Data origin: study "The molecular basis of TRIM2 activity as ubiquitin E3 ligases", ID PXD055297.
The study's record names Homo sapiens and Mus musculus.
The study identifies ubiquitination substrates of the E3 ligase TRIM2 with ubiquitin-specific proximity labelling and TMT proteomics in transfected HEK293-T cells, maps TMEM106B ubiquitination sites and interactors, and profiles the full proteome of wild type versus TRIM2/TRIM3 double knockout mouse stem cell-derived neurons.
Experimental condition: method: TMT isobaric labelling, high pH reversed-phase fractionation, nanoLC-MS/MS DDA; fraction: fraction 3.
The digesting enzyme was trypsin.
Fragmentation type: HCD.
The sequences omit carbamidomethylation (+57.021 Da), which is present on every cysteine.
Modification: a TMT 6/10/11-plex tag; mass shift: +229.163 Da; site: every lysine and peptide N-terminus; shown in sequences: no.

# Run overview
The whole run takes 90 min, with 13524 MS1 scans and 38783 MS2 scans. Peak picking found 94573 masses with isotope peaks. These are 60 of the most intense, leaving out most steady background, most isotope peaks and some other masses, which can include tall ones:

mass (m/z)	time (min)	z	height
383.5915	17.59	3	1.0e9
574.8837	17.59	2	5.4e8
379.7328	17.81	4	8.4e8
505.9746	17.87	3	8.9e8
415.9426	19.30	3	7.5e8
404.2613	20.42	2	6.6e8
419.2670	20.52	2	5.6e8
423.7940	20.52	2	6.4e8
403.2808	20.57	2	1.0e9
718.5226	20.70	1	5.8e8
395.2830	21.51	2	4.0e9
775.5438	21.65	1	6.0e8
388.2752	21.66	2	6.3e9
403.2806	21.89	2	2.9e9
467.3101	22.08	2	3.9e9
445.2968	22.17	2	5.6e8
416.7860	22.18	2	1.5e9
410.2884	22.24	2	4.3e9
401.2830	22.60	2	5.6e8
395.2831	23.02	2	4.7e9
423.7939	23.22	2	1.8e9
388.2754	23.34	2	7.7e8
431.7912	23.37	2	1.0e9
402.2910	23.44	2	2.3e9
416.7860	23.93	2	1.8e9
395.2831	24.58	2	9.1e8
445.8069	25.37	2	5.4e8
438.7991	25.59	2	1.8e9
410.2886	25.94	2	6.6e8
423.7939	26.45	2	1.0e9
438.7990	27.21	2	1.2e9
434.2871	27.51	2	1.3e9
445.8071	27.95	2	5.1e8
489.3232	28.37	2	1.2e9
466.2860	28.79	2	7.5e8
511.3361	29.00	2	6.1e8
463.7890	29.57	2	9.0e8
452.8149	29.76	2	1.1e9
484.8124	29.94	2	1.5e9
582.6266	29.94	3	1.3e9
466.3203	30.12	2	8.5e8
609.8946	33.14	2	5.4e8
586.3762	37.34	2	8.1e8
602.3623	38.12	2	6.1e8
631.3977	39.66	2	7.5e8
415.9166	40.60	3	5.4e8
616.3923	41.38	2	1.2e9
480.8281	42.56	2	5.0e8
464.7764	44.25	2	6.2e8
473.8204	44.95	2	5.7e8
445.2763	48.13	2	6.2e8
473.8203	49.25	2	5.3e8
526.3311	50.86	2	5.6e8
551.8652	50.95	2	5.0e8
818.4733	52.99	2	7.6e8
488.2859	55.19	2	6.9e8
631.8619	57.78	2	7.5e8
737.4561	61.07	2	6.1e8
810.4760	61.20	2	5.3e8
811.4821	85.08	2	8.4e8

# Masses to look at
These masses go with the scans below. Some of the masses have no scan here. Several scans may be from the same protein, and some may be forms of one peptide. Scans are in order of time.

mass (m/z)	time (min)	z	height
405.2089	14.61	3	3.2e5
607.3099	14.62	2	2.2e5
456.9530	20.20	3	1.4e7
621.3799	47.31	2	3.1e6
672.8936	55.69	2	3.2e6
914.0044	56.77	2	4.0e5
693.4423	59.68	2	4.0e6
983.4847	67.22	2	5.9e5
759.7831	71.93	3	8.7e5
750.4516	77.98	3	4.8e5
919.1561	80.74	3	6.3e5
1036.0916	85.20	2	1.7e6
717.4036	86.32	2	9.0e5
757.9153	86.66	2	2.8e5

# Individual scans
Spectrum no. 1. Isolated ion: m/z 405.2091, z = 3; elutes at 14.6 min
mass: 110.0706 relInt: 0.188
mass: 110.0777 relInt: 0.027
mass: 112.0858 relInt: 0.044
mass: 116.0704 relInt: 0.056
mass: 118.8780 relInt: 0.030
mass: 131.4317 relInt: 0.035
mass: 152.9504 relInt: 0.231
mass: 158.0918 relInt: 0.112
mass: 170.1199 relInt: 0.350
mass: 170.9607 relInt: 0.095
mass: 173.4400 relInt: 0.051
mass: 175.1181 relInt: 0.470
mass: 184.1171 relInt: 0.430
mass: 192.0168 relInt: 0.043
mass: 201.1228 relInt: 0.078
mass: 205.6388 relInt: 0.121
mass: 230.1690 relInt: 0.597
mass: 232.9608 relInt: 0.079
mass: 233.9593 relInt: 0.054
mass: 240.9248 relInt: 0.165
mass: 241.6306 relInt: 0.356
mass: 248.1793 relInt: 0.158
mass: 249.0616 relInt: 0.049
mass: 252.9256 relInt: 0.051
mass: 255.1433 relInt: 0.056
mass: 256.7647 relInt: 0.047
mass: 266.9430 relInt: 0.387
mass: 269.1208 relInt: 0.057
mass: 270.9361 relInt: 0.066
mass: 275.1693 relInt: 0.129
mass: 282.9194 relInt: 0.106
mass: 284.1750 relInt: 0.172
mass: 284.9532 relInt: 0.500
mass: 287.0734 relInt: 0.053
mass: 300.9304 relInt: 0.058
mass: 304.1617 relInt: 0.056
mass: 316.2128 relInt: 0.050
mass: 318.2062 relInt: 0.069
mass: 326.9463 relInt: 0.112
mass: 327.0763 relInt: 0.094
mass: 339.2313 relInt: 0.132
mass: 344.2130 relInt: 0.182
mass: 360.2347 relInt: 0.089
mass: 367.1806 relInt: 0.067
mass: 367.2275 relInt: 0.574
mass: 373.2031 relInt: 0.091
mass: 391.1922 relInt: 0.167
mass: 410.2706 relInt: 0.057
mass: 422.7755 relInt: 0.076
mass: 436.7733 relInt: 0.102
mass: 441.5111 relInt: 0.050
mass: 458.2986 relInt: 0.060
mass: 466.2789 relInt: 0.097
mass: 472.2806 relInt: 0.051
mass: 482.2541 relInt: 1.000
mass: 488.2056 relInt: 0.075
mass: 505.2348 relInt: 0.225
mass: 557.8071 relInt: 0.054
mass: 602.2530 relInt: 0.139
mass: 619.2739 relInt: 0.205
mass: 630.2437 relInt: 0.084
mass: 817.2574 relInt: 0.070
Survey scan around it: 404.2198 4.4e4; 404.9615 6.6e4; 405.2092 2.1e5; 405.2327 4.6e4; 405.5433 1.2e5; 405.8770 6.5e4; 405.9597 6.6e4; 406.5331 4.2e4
ID: HDLNNSER 99%
Explained peaks:
b2 482.2541
whole tag 230.1690
b1 367.2275
y1 175.1181
b1^2+ 184.1171
b2^2+ 241.6306
y4 505.2348
y5 619.2739
Imm-H 110.0706
y3 391.1922
y5-17 602.2530
a1 339.2313
y1-17 158.0918
y4-17 488.2056
y2 304.1617
Imm-R-17 112.0858

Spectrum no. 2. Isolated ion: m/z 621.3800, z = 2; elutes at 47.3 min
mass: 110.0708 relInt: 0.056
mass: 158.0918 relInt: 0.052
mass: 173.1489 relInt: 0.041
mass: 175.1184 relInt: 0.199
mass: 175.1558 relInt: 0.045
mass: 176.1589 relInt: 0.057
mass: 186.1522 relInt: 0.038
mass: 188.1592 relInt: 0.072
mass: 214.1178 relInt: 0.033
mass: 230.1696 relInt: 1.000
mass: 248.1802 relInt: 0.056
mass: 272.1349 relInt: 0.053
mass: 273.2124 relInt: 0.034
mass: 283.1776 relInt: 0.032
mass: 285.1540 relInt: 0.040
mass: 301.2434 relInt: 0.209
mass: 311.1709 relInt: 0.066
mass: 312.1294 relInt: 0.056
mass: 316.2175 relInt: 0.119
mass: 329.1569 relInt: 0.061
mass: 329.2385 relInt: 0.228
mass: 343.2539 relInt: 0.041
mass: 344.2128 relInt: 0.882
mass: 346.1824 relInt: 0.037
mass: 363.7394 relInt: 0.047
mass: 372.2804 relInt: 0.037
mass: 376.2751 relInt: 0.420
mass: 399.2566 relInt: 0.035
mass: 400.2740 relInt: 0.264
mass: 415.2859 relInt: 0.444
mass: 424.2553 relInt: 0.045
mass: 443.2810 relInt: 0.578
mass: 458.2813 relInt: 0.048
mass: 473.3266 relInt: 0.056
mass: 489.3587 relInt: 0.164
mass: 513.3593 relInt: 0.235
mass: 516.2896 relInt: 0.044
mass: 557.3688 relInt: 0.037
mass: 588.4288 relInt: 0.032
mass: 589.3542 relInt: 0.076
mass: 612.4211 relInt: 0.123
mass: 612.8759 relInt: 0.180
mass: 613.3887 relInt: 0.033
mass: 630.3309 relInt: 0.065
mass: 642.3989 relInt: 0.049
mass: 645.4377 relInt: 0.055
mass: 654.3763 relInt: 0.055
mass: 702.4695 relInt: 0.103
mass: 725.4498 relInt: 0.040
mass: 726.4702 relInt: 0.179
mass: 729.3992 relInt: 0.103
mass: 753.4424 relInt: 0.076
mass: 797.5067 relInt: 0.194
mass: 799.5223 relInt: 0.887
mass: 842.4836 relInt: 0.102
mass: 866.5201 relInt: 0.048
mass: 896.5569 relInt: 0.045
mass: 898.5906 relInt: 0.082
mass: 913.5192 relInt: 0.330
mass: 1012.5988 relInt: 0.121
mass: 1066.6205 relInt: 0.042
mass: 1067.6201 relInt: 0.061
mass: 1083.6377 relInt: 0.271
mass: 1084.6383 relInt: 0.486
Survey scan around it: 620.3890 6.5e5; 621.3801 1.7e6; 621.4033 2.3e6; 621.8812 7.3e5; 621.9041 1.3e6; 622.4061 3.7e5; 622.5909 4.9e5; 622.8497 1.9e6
ID: VAIVNAVGNR 99%
Explained peaks:
whole tag 230.1696
y9 913.5192
b2 400.2740
b3 513.3593
b1 329.2385
a1 301.2434
y1 175.1184
b6 797.5067
b5 726.4702
b4 612.4211
y7 729.3992
y8 842.4836
y6 630.3309
y3-17 329.1569
y2-17 272.1349
y1-17 158.0918
y5 516.2896
internal VNA 285.1540
a2 372.2804
y3 346.1824

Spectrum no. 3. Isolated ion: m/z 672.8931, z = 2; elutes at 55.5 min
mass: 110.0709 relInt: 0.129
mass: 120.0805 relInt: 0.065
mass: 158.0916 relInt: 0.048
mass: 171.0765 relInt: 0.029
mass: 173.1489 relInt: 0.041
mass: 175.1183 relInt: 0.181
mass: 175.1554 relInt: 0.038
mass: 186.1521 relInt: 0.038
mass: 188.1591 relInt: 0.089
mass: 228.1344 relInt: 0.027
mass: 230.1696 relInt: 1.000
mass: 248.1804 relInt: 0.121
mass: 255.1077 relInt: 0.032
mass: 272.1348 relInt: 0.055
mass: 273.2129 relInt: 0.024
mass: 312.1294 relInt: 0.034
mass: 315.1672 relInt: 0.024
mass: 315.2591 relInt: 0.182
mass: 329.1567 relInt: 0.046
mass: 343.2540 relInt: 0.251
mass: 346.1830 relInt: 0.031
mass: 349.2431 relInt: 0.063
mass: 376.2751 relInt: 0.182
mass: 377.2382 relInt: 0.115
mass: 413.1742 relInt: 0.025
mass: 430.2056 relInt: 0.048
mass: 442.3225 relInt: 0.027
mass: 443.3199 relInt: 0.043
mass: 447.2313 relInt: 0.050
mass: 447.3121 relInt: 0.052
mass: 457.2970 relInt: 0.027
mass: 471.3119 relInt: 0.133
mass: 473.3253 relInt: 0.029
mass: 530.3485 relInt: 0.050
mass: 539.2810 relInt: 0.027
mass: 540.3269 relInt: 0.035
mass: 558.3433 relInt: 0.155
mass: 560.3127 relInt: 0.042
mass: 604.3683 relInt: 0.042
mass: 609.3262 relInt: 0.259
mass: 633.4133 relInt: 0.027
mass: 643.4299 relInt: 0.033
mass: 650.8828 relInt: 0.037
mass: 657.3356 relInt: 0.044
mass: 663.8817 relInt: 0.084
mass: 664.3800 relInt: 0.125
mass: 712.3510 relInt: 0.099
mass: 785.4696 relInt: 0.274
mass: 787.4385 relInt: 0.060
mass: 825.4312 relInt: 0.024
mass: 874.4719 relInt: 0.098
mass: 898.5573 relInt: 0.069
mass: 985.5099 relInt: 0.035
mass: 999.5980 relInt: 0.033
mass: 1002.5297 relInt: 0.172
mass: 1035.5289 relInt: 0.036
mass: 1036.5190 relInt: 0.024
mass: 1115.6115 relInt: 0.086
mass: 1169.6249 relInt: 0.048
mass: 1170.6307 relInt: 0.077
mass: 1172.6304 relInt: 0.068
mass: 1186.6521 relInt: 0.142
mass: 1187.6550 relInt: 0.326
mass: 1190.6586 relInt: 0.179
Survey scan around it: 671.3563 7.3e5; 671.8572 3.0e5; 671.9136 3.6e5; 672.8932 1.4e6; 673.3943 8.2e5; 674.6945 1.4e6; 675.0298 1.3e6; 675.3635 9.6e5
ID: LQSLNLTGNR 99%
Explained peaks:
whole tag 230.1696
b5 785.4696
b1 343.2540
a1 315.2591
y1 175.1183
y9 1002.5297
b3 558.3433
b2 471.3119
p-17^2+ 664.3800
y8 874.4719
p-18^2+ 663.8817
b6 898.5573
y7 787.4385
y2-17 272.1348
y4 447.2313
a3 530.3485
y1-17 158.0916
y4-17 430.2056
y3-17 329.1567
y6-17 657.3356
a2 443.3199
y5 560.3127
y9-17 985.5099
b3-18 540.3269
b7 999.5980
y3 346.1830
internal SLN 315.1672

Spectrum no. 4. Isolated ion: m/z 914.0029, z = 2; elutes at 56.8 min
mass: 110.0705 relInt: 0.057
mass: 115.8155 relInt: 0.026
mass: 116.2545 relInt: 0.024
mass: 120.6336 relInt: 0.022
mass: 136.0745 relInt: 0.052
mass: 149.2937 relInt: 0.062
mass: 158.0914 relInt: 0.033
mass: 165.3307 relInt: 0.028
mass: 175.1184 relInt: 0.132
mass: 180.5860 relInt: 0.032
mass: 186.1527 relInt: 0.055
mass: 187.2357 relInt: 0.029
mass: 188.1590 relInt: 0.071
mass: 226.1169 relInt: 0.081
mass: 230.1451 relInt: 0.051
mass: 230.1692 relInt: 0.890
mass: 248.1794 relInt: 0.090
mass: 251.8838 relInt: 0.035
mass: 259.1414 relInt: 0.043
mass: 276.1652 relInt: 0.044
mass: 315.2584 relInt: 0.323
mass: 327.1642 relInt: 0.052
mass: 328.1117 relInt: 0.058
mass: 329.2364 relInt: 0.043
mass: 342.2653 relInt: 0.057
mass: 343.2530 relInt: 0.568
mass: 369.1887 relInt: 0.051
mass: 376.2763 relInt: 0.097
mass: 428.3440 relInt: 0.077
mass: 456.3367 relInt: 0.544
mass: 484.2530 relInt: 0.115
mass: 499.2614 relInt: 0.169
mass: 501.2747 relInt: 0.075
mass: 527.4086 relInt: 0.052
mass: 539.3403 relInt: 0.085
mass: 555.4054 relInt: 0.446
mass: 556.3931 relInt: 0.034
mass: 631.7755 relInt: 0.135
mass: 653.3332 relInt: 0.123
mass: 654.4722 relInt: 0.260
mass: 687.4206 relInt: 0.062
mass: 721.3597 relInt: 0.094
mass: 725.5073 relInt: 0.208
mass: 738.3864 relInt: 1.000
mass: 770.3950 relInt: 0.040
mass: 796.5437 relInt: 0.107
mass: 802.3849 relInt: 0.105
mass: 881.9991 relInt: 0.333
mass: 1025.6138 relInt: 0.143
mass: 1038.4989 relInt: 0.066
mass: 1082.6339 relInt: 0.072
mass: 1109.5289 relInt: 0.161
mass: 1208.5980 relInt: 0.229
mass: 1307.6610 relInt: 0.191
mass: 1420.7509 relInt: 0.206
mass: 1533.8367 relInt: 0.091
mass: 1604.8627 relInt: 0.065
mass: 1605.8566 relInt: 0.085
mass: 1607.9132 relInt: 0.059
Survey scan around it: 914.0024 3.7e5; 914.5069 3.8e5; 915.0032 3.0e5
ID: ILVVAANDGPM[Oxidation]PQTR 99%
Explained peaks:
y7-64 738.3864
whole tag 230.1692
b1 343.2530
b2 456.3367
b3 555.4054
p-64^2+ 881.9991
a1 315.2584
b4 654.4722
y12-64 1208.5980
b5 725.5073
y14-64 1420.7509
y13-64 1307.6610
y11-64 1109.5289
b8 1025.6138
y1 175.1184
y4-17 484.2530
b6 796.5437
y7 802.3849
b13-18 1533.8367
internal PQ 226.1169
a2 428.3440
y4 501.2747
b9 1082.6339
internal PQT 327.1642
a3 527.4086
y2 276.1652
y2-17 259.1414
y1-17 158.0914

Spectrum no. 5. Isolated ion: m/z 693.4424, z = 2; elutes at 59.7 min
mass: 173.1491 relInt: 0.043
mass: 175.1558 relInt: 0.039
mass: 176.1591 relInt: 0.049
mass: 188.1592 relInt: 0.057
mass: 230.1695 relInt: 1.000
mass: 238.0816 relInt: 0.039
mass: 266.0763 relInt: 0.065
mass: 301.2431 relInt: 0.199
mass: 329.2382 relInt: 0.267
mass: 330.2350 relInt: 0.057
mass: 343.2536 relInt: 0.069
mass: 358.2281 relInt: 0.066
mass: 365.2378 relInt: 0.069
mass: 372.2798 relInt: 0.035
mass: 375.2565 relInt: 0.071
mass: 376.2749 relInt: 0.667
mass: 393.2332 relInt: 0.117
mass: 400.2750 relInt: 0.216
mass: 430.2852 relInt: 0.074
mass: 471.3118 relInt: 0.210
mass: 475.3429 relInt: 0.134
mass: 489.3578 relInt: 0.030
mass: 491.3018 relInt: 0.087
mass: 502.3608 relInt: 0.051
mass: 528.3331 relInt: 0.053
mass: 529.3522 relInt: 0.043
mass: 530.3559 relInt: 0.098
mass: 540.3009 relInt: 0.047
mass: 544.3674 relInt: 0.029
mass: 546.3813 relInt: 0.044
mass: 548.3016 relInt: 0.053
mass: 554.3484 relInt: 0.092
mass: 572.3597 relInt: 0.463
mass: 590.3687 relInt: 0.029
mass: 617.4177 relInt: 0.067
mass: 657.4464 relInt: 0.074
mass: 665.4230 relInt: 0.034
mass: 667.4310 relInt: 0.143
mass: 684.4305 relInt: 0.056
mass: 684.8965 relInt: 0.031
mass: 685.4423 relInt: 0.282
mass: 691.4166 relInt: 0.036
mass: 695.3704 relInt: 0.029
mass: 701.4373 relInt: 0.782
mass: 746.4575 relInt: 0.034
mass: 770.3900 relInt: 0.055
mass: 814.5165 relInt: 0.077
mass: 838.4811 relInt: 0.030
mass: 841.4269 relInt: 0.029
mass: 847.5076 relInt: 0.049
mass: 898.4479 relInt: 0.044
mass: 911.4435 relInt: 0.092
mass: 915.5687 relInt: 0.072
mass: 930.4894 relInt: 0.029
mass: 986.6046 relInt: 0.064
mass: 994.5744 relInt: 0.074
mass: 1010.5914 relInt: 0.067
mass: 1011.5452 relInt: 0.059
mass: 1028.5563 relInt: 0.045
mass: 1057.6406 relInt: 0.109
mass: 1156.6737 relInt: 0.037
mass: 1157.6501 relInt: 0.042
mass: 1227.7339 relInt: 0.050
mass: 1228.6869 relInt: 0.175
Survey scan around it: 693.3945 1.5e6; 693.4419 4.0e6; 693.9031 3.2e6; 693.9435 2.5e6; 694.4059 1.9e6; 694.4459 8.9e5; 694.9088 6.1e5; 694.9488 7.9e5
ID: VAATIPLDK 99%
Explained peaks:
whole tag 230.1695
y4 701.4373
y1 376.2749
b4 572.3597
b5 685.4423
b1 329.2382
b2 400.2750
b3 471.3118
a1 301.2431
b5-18 667.4310
y8 1057.6406
b4-18 554.3484
y2 491.3018
y5 814.5165
a5 657.4464
y6 915.5687
y7 986.6046
p-18^2+ 684.4305
a2 372.2798
a4 544.3674

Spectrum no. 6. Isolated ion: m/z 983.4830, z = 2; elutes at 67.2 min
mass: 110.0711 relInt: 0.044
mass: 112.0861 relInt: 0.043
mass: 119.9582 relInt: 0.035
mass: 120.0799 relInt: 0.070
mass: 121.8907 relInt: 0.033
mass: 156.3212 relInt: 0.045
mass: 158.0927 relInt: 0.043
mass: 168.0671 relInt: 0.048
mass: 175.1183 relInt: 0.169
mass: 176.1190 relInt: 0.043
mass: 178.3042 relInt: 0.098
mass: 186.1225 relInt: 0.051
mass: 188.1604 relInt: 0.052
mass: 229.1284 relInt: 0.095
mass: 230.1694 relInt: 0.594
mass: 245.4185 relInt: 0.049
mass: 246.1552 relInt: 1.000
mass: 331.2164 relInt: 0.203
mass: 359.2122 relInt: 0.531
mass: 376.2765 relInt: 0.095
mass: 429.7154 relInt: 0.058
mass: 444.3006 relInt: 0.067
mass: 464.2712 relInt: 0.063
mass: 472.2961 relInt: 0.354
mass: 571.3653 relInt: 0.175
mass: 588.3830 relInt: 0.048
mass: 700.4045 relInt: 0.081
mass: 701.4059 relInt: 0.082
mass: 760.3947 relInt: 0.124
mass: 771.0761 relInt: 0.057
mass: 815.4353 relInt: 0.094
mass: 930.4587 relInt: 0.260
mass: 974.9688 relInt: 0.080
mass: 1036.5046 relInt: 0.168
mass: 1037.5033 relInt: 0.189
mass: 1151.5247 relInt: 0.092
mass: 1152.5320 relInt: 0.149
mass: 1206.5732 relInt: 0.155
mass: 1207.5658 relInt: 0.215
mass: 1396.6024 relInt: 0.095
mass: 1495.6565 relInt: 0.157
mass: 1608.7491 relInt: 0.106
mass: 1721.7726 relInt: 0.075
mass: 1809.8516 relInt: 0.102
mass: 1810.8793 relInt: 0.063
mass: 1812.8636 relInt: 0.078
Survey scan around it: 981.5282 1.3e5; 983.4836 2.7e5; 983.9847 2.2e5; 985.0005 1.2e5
ID: ELVEDDFEVNVSDAR 99%
Explained peaks:
y2 246.1552
whole tag 230.1694
b1 359.2122
b2 472.2961
b6 930.4587
a1 331.2164
y9 isotope 1037.5033
b3 571.3653
y1 175.1183
y9 1036.5046
b8 1206.5732
y7 760.3947
y2-17 229.1284
b5 815.4353
y10 1151.5247
b4 700.4045
p-17^2+ 974.9688
Imm-F 120.0799
a2 444.3006
y1-17 158.0927
Imm-R-17 112.0861

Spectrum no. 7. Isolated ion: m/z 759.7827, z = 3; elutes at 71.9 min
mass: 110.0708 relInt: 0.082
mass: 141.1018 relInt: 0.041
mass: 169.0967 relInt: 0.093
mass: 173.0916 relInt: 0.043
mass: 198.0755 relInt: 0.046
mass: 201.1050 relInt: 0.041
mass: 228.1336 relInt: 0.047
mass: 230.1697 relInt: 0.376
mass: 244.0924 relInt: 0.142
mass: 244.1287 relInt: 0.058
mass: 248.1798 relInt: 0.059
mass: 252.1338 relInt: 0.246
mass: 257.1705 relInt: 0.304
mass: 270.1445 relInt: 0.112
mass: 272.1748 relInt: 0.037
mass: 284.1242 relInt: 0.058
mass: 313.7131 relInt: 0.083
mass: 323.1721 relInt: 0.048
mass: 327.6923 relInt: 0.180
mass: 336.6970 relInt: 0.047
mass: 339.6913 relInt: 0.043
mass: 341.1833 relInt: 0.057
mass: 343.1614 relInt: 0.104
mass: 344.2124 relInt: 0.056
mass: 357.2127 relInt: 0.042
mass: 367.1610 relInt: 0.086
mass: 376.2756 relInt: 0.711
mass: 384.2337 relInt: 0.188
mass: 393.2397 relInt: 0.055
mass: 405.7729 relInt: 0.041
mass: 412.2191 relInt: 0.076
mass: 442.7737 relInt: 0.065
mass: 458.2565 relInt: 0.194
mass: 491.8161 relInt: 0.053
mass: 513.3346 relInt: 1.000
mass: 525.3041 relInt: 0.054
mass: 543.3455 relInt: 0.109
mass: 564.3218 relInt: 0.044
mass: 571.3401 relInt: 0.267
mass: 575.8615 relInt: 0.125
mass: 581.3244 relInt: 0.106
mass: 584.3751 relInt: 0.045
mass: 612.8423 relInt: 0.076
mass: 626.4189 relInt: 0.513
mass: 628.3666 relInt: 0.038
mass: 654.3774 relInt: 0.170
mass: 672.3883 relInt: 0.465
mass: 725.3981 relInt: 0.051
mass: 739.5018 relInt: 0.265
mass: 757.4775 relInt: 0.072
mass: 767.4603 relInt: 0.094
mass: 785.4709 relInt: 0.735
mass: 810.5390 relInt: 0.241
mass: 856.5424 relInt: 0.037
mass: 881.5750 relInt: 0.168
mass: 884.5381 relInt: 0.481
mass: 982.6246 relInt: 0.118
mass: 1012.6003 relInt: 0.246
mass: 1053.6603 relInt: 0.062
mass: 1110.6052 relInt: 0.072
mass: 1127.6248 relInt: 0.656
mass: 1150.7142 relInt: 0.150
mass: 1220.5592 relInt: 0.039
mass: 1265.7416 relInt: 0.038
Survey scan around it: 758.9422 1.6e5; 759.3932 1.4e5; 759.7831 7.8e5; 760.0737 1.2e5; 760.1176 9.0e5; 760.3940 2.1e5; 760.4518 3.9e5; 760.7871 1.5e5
ID: NNITLVQDPATAALLHK 99%
Explained peaks:
y2 513.3346
b5 785.4709
y1 376.2756
b8 1127.6248
y3 626.4189
b6 884.5381
b4 672.3883
whole tag 230.1697
y2^2+ 257.1705
b3 571.3401
y4 739.5018
internal PAT-18 252.1338
b7 1012.6003
y5 810.5390
b2 458.2565
b4-18 654.3774
y6 881.5750
y9 1150.7142
internal QD 244.0924
y9^2+ 575.8615
y7 982.6246
internal PAT 270.1445
a3 543.3455
internal VQD 343.1614
b5-18 767.4603
internal PA 169.0967
y3^2+ 313.7131
Imm-H 110.0708
internal PATAA 412.2191
b8-17 1110.6052
a5 757.4775
y8 1053.6603
internal ATA 244.1287
internal DPA 284.1242
internal PATA 341.1833
b1 344.2124
internal PATAAL 525.3041
y7^2+ 491.8161
internal NI 228.1336
internal AT 173.0916
internal TAAL 357.2127
internal PA-28 141.1018
y5^2+ 405.7729
y10 1265.7416
a6 856.5424

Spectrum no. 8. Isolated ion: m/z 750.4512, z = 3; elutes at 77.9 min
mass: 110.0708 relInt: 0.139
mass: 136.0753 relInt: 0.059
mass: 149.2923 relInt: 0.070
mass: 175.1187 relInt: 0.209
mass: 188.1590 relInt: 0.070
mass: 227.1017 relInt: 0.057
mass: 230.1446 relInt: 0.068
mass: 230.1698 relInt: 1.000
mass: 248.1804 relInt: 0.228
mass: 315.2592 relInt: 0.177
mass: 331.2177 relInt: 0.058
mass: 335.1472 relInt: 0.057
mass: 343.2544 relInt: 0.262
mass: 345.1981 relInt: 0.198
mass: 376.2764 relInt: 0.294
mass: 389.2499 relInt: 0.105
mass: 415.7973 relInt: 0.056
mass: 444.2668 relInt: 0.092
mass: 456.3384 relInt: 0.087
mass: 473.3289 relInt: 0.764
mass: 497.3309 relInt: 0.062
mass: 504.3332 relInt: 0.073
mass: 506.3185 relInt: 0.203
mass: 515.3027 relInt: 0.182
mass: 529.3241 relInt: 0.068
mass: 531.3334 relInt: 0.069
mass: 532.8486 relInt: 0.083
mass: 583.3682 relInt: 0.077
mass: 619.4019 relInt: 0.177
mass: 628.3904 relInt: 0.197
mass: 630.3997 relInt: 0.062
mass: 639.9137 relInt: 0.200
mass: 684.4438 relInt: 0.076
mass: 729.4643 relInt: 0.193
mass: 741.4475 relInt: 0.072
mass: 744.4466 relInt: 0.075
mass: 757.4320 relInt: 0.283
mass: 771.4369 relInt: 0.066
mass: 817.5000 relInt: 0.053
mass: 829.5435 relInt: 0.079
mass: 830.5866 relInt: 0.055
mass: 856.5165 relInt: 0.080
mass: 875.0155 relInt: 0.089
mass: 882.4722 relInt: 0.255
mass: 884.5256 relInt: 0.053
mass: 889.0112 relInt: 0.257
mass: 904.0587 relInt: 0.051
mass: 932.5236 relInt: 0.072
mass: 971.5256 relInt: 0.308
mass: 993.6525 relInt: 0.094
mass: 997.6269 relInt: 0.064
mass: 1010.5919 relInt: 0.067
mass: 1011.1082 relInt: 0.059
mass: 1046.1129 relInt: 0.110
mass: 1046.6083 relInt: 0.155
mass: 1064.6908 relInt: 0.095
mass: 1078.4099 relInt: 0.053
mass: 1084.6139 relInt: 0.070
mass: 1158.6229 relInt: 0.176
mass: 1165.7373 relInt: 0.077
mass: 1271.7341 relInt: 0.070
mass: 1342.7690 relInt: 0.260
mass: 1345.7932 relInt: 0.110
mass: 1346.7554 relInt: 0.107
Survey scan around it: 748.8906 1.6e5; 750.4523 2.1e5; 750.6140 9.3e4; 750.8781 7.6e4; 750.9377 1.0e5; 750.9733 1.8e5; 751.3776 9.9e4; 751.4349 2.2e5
ID: DVALEVDLTAYKPK 99%
Explained peaks:
whole tag 230.1698
y2 473.3289
b7 971.5256
y1 376.2764
b5 757.4320
b12^2+ 889.0112
y7^2+ 639.9137
b1 345.1981
b4 628.3904
b3 515.3027
y5 1064.6908
y4 993.6525
b2 444.2668
y5^2+ 532.8486
y6^2+ 583.3682
y6 1165.7373
p-18^3+ 744.4466
b8 1084.6139
y4^2+ 497.3309
Imm-Y 136.0753
y3^2+ 415.7973
y3 830.5866

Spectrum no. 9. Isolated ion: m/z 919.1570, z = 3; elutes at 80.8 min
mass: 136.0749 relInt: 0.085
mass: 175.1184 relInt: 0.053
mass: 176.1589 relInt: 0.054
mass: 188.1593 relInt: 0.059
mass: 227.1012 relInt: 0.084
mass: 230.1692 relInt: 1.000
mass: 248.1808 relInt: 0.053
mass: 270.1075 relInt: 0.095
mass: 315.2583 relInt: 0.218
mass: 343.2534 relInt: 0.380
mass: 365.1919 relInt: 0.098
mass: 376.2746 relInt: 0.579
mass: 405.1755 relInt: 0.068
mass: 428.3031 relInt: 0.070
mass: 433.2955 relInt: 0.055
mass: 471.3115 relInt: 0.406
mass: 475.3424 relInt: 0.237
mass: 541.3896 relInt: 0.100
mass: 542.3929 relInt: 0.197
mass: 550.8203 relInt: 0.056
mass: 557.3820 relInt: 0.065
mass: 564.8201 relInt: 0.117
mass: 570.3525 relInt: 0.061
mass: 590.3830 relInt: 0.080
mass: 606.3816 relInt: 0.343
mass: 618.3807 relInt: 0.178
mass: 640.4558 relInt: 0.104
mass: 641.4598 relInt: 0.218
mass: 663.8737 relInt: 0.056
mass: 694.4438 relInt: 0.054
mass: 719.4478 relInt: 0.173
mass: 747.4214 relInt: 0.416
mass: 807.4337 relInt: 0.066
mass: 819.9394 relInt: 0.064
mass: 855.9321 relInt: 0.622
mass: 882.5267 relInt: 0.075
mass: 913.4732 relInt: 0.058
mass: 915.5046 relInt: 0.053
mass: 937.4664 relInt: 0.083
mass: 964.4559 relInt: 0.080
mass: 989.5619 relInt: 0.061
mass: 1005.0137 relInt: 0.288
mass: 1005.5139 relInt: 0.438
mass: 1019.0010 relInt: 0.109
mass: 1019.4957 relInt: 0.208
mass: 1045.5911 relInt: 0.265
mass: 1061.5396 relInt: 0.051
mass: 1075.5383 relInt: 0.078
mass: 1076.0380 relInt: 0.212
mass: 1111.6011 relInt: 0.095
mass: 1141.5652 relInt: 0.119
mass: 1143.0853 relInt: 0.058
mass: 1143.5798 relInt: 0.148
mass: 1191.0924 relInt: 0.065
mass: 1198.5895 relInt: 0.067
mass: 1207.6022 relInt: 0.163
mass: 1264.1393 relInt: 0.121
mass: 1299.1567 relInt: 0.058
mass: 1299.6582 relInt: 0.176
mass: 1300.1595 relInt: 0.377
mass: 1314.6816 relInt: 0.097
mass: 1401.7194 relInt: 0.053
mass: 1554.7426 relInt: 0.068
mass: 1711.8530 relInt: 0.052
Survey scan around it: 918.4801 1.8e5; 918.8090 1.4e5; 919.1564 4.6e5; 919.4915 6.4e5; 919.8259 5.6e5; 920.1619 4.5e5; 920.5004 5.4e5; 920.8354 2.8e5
ID: LQFEPAGRPESPGDYYLMVK 99%
Explained peaks:
whole tag 230.1692
b14^2+ 855.9321
y1 376.2746
y16^2+ isotope 1005.5139
b4 747.4214
b2 471.3115
b1 343.2534
y3 606.3816
y16^2+ 1005.0137
y6 1045.5911
y2 475.3424
a1 315.2583
b16^2+ isotope 1019.4957
b3 618.3807
y7-17 1143.5798
b8^2+ 564.8201
b16^2+ 1019.0010
y9 1314.6816
b8-17 1111.6011
internal PGD 270.1075
Imm-Y 136.0749
internal EP 227.1012
b15^2+ 937.4664
a3 590.3830
b17^2+ 1075.5383
y5 882.5267
internal QFE 405.1755
y19-17^2+ 1198.5895
y18^2+ 1143.0853
p-17^3+ 913.4732
b6 915.5046
y10 1401.7194

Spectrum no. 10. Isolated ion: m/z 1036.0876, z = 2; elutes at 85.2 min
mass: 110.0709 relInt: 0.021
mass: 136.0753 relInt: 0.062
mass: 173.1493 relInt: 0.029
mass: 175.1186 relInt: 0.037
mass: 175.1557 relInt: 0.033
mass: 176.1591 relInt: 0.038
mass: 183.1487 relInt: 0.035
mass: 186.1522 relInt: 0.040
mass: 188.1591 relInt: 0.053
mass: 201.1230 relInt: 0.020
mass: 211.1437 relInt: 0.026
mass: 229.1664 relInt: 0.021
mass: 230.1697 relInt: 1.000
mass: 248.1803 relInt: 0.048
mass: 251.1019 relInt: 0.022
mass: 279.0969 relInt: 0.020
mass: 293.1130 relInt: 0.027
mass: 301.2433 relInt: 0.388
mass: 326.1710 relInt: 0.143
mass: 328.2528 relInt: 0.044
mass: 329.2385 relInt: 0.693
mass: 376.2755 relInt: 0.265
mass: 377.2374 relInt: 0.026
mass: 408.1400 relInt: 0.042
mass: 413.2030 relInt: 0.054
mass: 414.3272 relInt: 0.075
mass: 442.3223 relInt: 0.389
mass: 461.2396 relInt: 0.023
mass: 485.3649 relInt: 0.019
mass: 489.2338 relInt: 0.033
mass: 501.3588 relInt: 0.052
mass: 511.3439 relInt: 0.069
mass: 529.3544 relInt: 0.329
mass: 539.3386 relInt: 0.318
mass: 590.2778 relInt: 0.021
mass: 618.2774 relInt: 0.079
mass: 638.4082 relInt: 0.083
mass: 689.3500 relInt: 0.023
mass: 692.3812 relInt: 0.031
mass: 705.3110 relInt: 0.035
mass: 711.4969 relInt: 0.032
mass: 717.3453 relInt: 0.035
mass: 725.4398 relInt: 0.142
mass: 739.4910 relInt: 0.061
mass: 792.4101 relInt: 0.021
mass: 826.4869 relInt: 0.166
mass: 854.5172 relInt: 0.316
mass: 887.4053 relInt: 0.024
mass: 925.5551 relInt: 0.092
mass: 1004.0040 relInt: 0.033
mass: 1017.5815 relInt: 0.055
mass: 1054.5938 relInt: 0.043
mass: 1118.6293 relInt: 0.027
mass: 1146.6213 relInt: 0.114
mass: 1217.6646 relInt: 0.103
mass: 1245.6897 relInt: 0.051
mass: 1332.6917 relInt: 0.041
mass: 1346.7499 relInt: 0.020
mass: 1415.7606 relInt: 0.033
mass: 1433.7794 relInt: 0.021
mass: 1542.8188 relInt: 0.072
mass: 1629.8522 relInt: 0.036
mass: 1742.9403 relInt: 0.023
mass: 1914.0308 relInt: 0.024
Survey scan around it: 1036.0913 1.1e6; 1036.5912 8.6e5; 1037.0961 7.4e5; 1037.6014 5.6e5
ID: VISPLDYEVTSVYK 99%
Explained peaks:
whole tag 230.1697
b1 329.2385
b2 442.3223
a1 301.2433
b3 529.3544
y2 539.3386
b6 854.5172
y1 376.2755
y5 826.4869
internal PLD 326.1710
y4 725.4398
b8 1146.6213
y8 1217.6646
y6 925.5551
y3 638.4082
internal PLDYE 618.2774
a2 414.3272
y11 1542.8188
b3-18 511.3439
Imm-Y 136.0753
b5 739.4910
b7 1017.5815
internal SPLD 413.2030
a3 501.3588
b9 1245.6897
y7 1054.5938
internal DYE 408.1400
y9 1332.6917
y12 1629.8522
internal PLDYEV 717.3453
internal PL-28 183.1487
internal PLDY 489.2338
b11-18 1415.7606
a5 711.4969
a8 1118.6293
internal YE 293.1130
internal PL 211.1437
y13 1742.9403
internal DY-28 251.1019
b11 1433.7794
b10 1346.7499
internal IS 201.1230
internal DY 279.0969

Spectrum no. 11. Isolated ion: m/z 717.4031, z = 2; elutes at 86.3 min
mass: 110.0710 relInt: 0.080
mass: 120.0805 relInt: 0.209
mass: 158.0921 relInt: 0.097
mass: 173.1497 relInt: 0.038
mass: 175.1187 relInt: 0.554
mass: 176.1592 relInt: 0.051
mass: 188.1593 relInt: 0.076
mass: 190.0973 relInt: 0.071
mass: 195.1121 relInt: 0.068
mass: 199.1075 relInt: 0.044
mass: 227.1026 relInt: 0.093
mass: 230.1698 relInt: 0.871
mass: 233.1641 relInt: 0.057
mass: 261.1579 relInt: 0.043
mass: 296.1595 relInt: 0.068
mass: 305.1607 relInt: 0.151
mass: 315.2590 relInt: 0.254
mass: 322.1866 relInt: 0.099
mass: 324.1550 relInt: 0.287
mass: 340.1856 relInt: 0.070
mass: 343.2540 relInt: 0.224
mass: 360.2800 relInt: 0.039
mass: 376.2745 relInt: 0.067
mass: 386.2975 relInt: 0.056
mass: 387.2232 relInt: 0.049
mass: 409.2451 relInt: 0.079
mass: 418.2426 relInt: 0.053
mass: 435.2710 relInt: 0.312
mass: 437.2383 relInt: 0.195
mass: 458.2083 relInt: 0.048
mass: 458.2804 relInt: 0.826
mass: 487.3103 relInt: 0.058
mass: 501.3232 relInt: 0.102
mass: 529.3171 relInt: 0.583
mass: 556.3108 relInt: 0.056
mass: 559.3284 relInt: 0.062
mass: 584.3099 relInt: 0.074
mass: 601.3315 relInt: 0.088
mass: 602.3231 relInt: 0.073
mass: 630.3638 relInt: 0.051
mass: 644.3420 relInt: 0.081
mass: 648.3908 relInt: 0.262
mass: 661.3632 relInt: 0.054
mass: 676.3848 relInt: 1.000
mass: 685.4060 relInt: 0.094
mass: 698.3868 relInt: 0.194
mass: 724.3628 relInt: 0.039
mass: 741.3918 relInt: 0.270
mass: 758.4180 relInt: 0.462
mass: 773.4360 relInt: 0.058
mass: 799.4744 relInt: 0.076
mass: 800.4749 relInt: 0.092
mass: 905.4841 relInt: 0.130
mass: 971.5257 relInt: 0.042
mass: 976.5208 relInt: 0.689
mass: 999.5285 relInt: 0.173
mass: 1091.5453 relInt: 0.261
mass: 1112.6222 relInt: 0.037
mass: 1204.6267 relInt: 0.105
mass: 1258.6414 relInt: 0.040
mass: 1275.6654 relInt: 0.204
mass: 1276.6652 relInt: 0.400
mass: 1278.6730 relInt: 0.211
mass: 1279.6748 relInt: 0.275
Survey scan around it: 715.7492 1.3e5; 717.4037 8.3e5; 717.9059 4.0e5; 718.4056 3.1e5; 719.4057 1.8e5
ID: LDAFPPELFR 99%
Explained peaks:
b4 676.3848
whole tag 230.1698
b2 458.2804
y8 976.5208
b3 529.3171
y1 175.1187
y6 758.4180
y3 435.2710
internal PPE 324.1550
y6-17 741.3918
a4 648.3908
y9 1091.5453
a1 315.2590
b1 343.2540
Imm-F 120.0805
internal PPEL 437.2383
b7 999.5285
y2-17 305.1607
y7 905.4841
a3 501.3232
y2 322.1866
y1-17 158.0921
internal PE 227.1026
y5-17 644.3420
internal PPELF 584.3099
internal PEL 340.1856
internal PP 195.1121
b5 773.4360
internal LF-28 233.1641
y5 661.3632
y3-17 418.2426
internal PE-28 199.1075
internal LF 261.1579
b8 1112.6222

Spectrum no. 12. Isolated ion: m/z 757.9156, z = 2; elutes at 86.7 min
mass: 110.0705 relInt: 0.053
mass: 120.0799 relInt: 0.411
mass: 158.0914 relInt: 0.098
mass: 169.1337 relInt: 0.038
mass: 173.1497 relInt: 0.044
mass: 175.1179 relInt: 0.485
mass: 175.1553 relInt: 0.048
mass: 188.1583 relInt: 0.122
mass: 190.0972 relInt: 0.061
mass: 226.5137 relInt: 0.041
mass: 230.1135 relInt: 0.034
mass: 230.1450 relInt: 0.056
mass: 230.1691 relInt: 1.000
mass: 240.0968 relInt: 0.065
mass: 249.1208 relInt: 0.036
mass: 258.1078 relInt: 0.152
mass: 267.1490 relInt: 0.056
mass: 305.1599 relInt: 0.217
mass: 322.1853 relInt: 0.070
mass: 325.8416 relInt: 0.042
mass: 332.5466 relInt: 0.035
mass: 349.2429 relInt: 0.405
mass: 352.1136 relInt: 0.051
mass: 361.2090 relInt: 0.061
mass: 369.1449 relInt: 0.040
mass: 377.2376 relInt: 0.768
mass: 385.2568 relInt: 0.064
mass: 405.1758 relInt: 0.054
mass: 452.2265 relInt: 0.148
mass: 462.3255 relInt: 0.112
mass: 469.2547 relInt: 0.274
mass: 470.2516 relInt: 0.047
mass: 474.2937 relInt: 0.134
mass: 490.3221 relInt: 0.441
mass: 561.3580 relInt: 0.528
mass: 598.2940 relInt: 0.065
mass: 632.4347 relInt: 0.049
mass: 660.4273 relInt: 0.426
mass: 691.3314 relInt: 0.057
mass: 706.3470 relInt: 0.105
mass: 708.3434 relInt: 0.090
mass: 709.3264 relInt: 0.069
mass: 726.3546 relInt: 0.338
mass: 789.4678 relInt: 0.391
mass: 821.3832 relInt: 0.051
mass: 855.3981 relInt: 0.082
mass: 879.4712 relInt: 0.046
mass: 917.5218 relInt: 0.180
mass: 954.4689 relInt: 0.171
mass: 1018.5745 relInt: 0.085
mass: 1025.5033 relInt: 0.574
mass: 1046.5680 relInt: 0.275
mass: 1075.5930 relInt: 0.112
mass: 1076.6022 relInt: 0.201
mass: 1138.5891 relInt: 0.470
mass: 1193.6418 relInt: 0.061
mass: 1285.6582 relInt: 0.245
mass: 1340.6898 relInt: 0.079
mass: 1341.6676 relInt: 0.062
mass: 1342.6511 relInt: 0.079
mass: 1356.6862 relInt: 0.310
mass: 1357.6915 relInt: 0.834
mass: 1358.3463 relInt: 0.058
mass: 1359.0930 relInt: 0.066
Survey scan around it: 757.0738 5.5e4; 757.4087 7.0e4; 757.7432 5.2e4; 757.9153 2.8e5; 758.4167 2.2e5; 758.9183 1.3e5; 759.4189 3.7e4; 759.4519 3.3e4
ID: FIAVEQEFFR 99%
Explained peaks:
whole tag 230.1691
b1 377.2376
y8 1025.5033
b3 561.3580
y1 175.1179
y9 1138.5891
b2 490.3221
b4 660.4273
Imm-F 120.0799
a1 349.2429
b5 789.4678
y5 726.3546
b7 1046.5680
y3 469.2547
y2-17 305.1599
b6 917.5218
y7 954.4689
internal EQ 258.1078
y3-17 452.2265
a2 462.3255
y1-17 158.0914
y5-18 708.3434
a7 1018.5745
y6 855.3981
y2 322.1853
y5-17 709.3264
y4 598.2940
internal EQ-18 240.0968
b8 1193.6418
internal QEF 405.1758
a4 632.4347
internal EQ-28 230.1135

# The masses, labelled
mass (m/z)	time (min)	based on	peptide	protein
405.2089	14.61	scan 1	HDLNNSER	Esf1
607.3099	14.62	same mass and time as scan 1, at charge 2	HDLNNSER	Esf1
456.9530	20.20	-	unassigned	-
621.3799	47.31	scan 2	VAIVNAVGNR	Fat3
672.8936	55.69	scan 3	LQSLNLTGNR	Lrrc47
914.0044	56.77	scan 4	ILVVAANDGPM[Oxidation]PQTR	Tufm
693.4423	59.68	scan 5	VAATIPLDK	Fat3
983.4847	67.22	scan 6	ELVEDDFEVNVSDAR	Esf1
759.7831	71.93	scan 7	NNITLVQDPATAALLHK	Fat3
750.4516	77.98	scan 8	DVALEVDLTAYKPK	Esf1
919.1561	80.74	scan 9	LQFEPAGRPESPGDYYLMVK	Exd2
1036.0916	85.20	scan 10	VISPLDYEVTSVYK	Fat3
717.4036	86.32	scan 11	LDAFPPELFR	Lrrc47
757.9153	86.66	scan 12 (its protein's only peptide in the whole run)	FIAVEQEFFR	Man2b2 (rests on one peptide)

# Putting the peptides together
- Scans 1, 6 and 8: 3 peptides of ESF1 homolog (Esf1, Q3V1V3). These scans cover residues 131-138, 476-489 and 741-755 of its 845 residues.
- Scans 2, 5, 7 and 10: 4 peptides of Protocadherin Fat 3 (Fat3, Q8BNA6). These scans cover residues 2000-2009, 2241-2254, 2782-2790 and 4186-4202 of its 4555 residues.
- Scans 3 and 11: 2 peptides of Leucine-rich repeat-containing protein 47 (Lrrc47, Q505F5). These scans cover residues 157-176 of its 581 residues.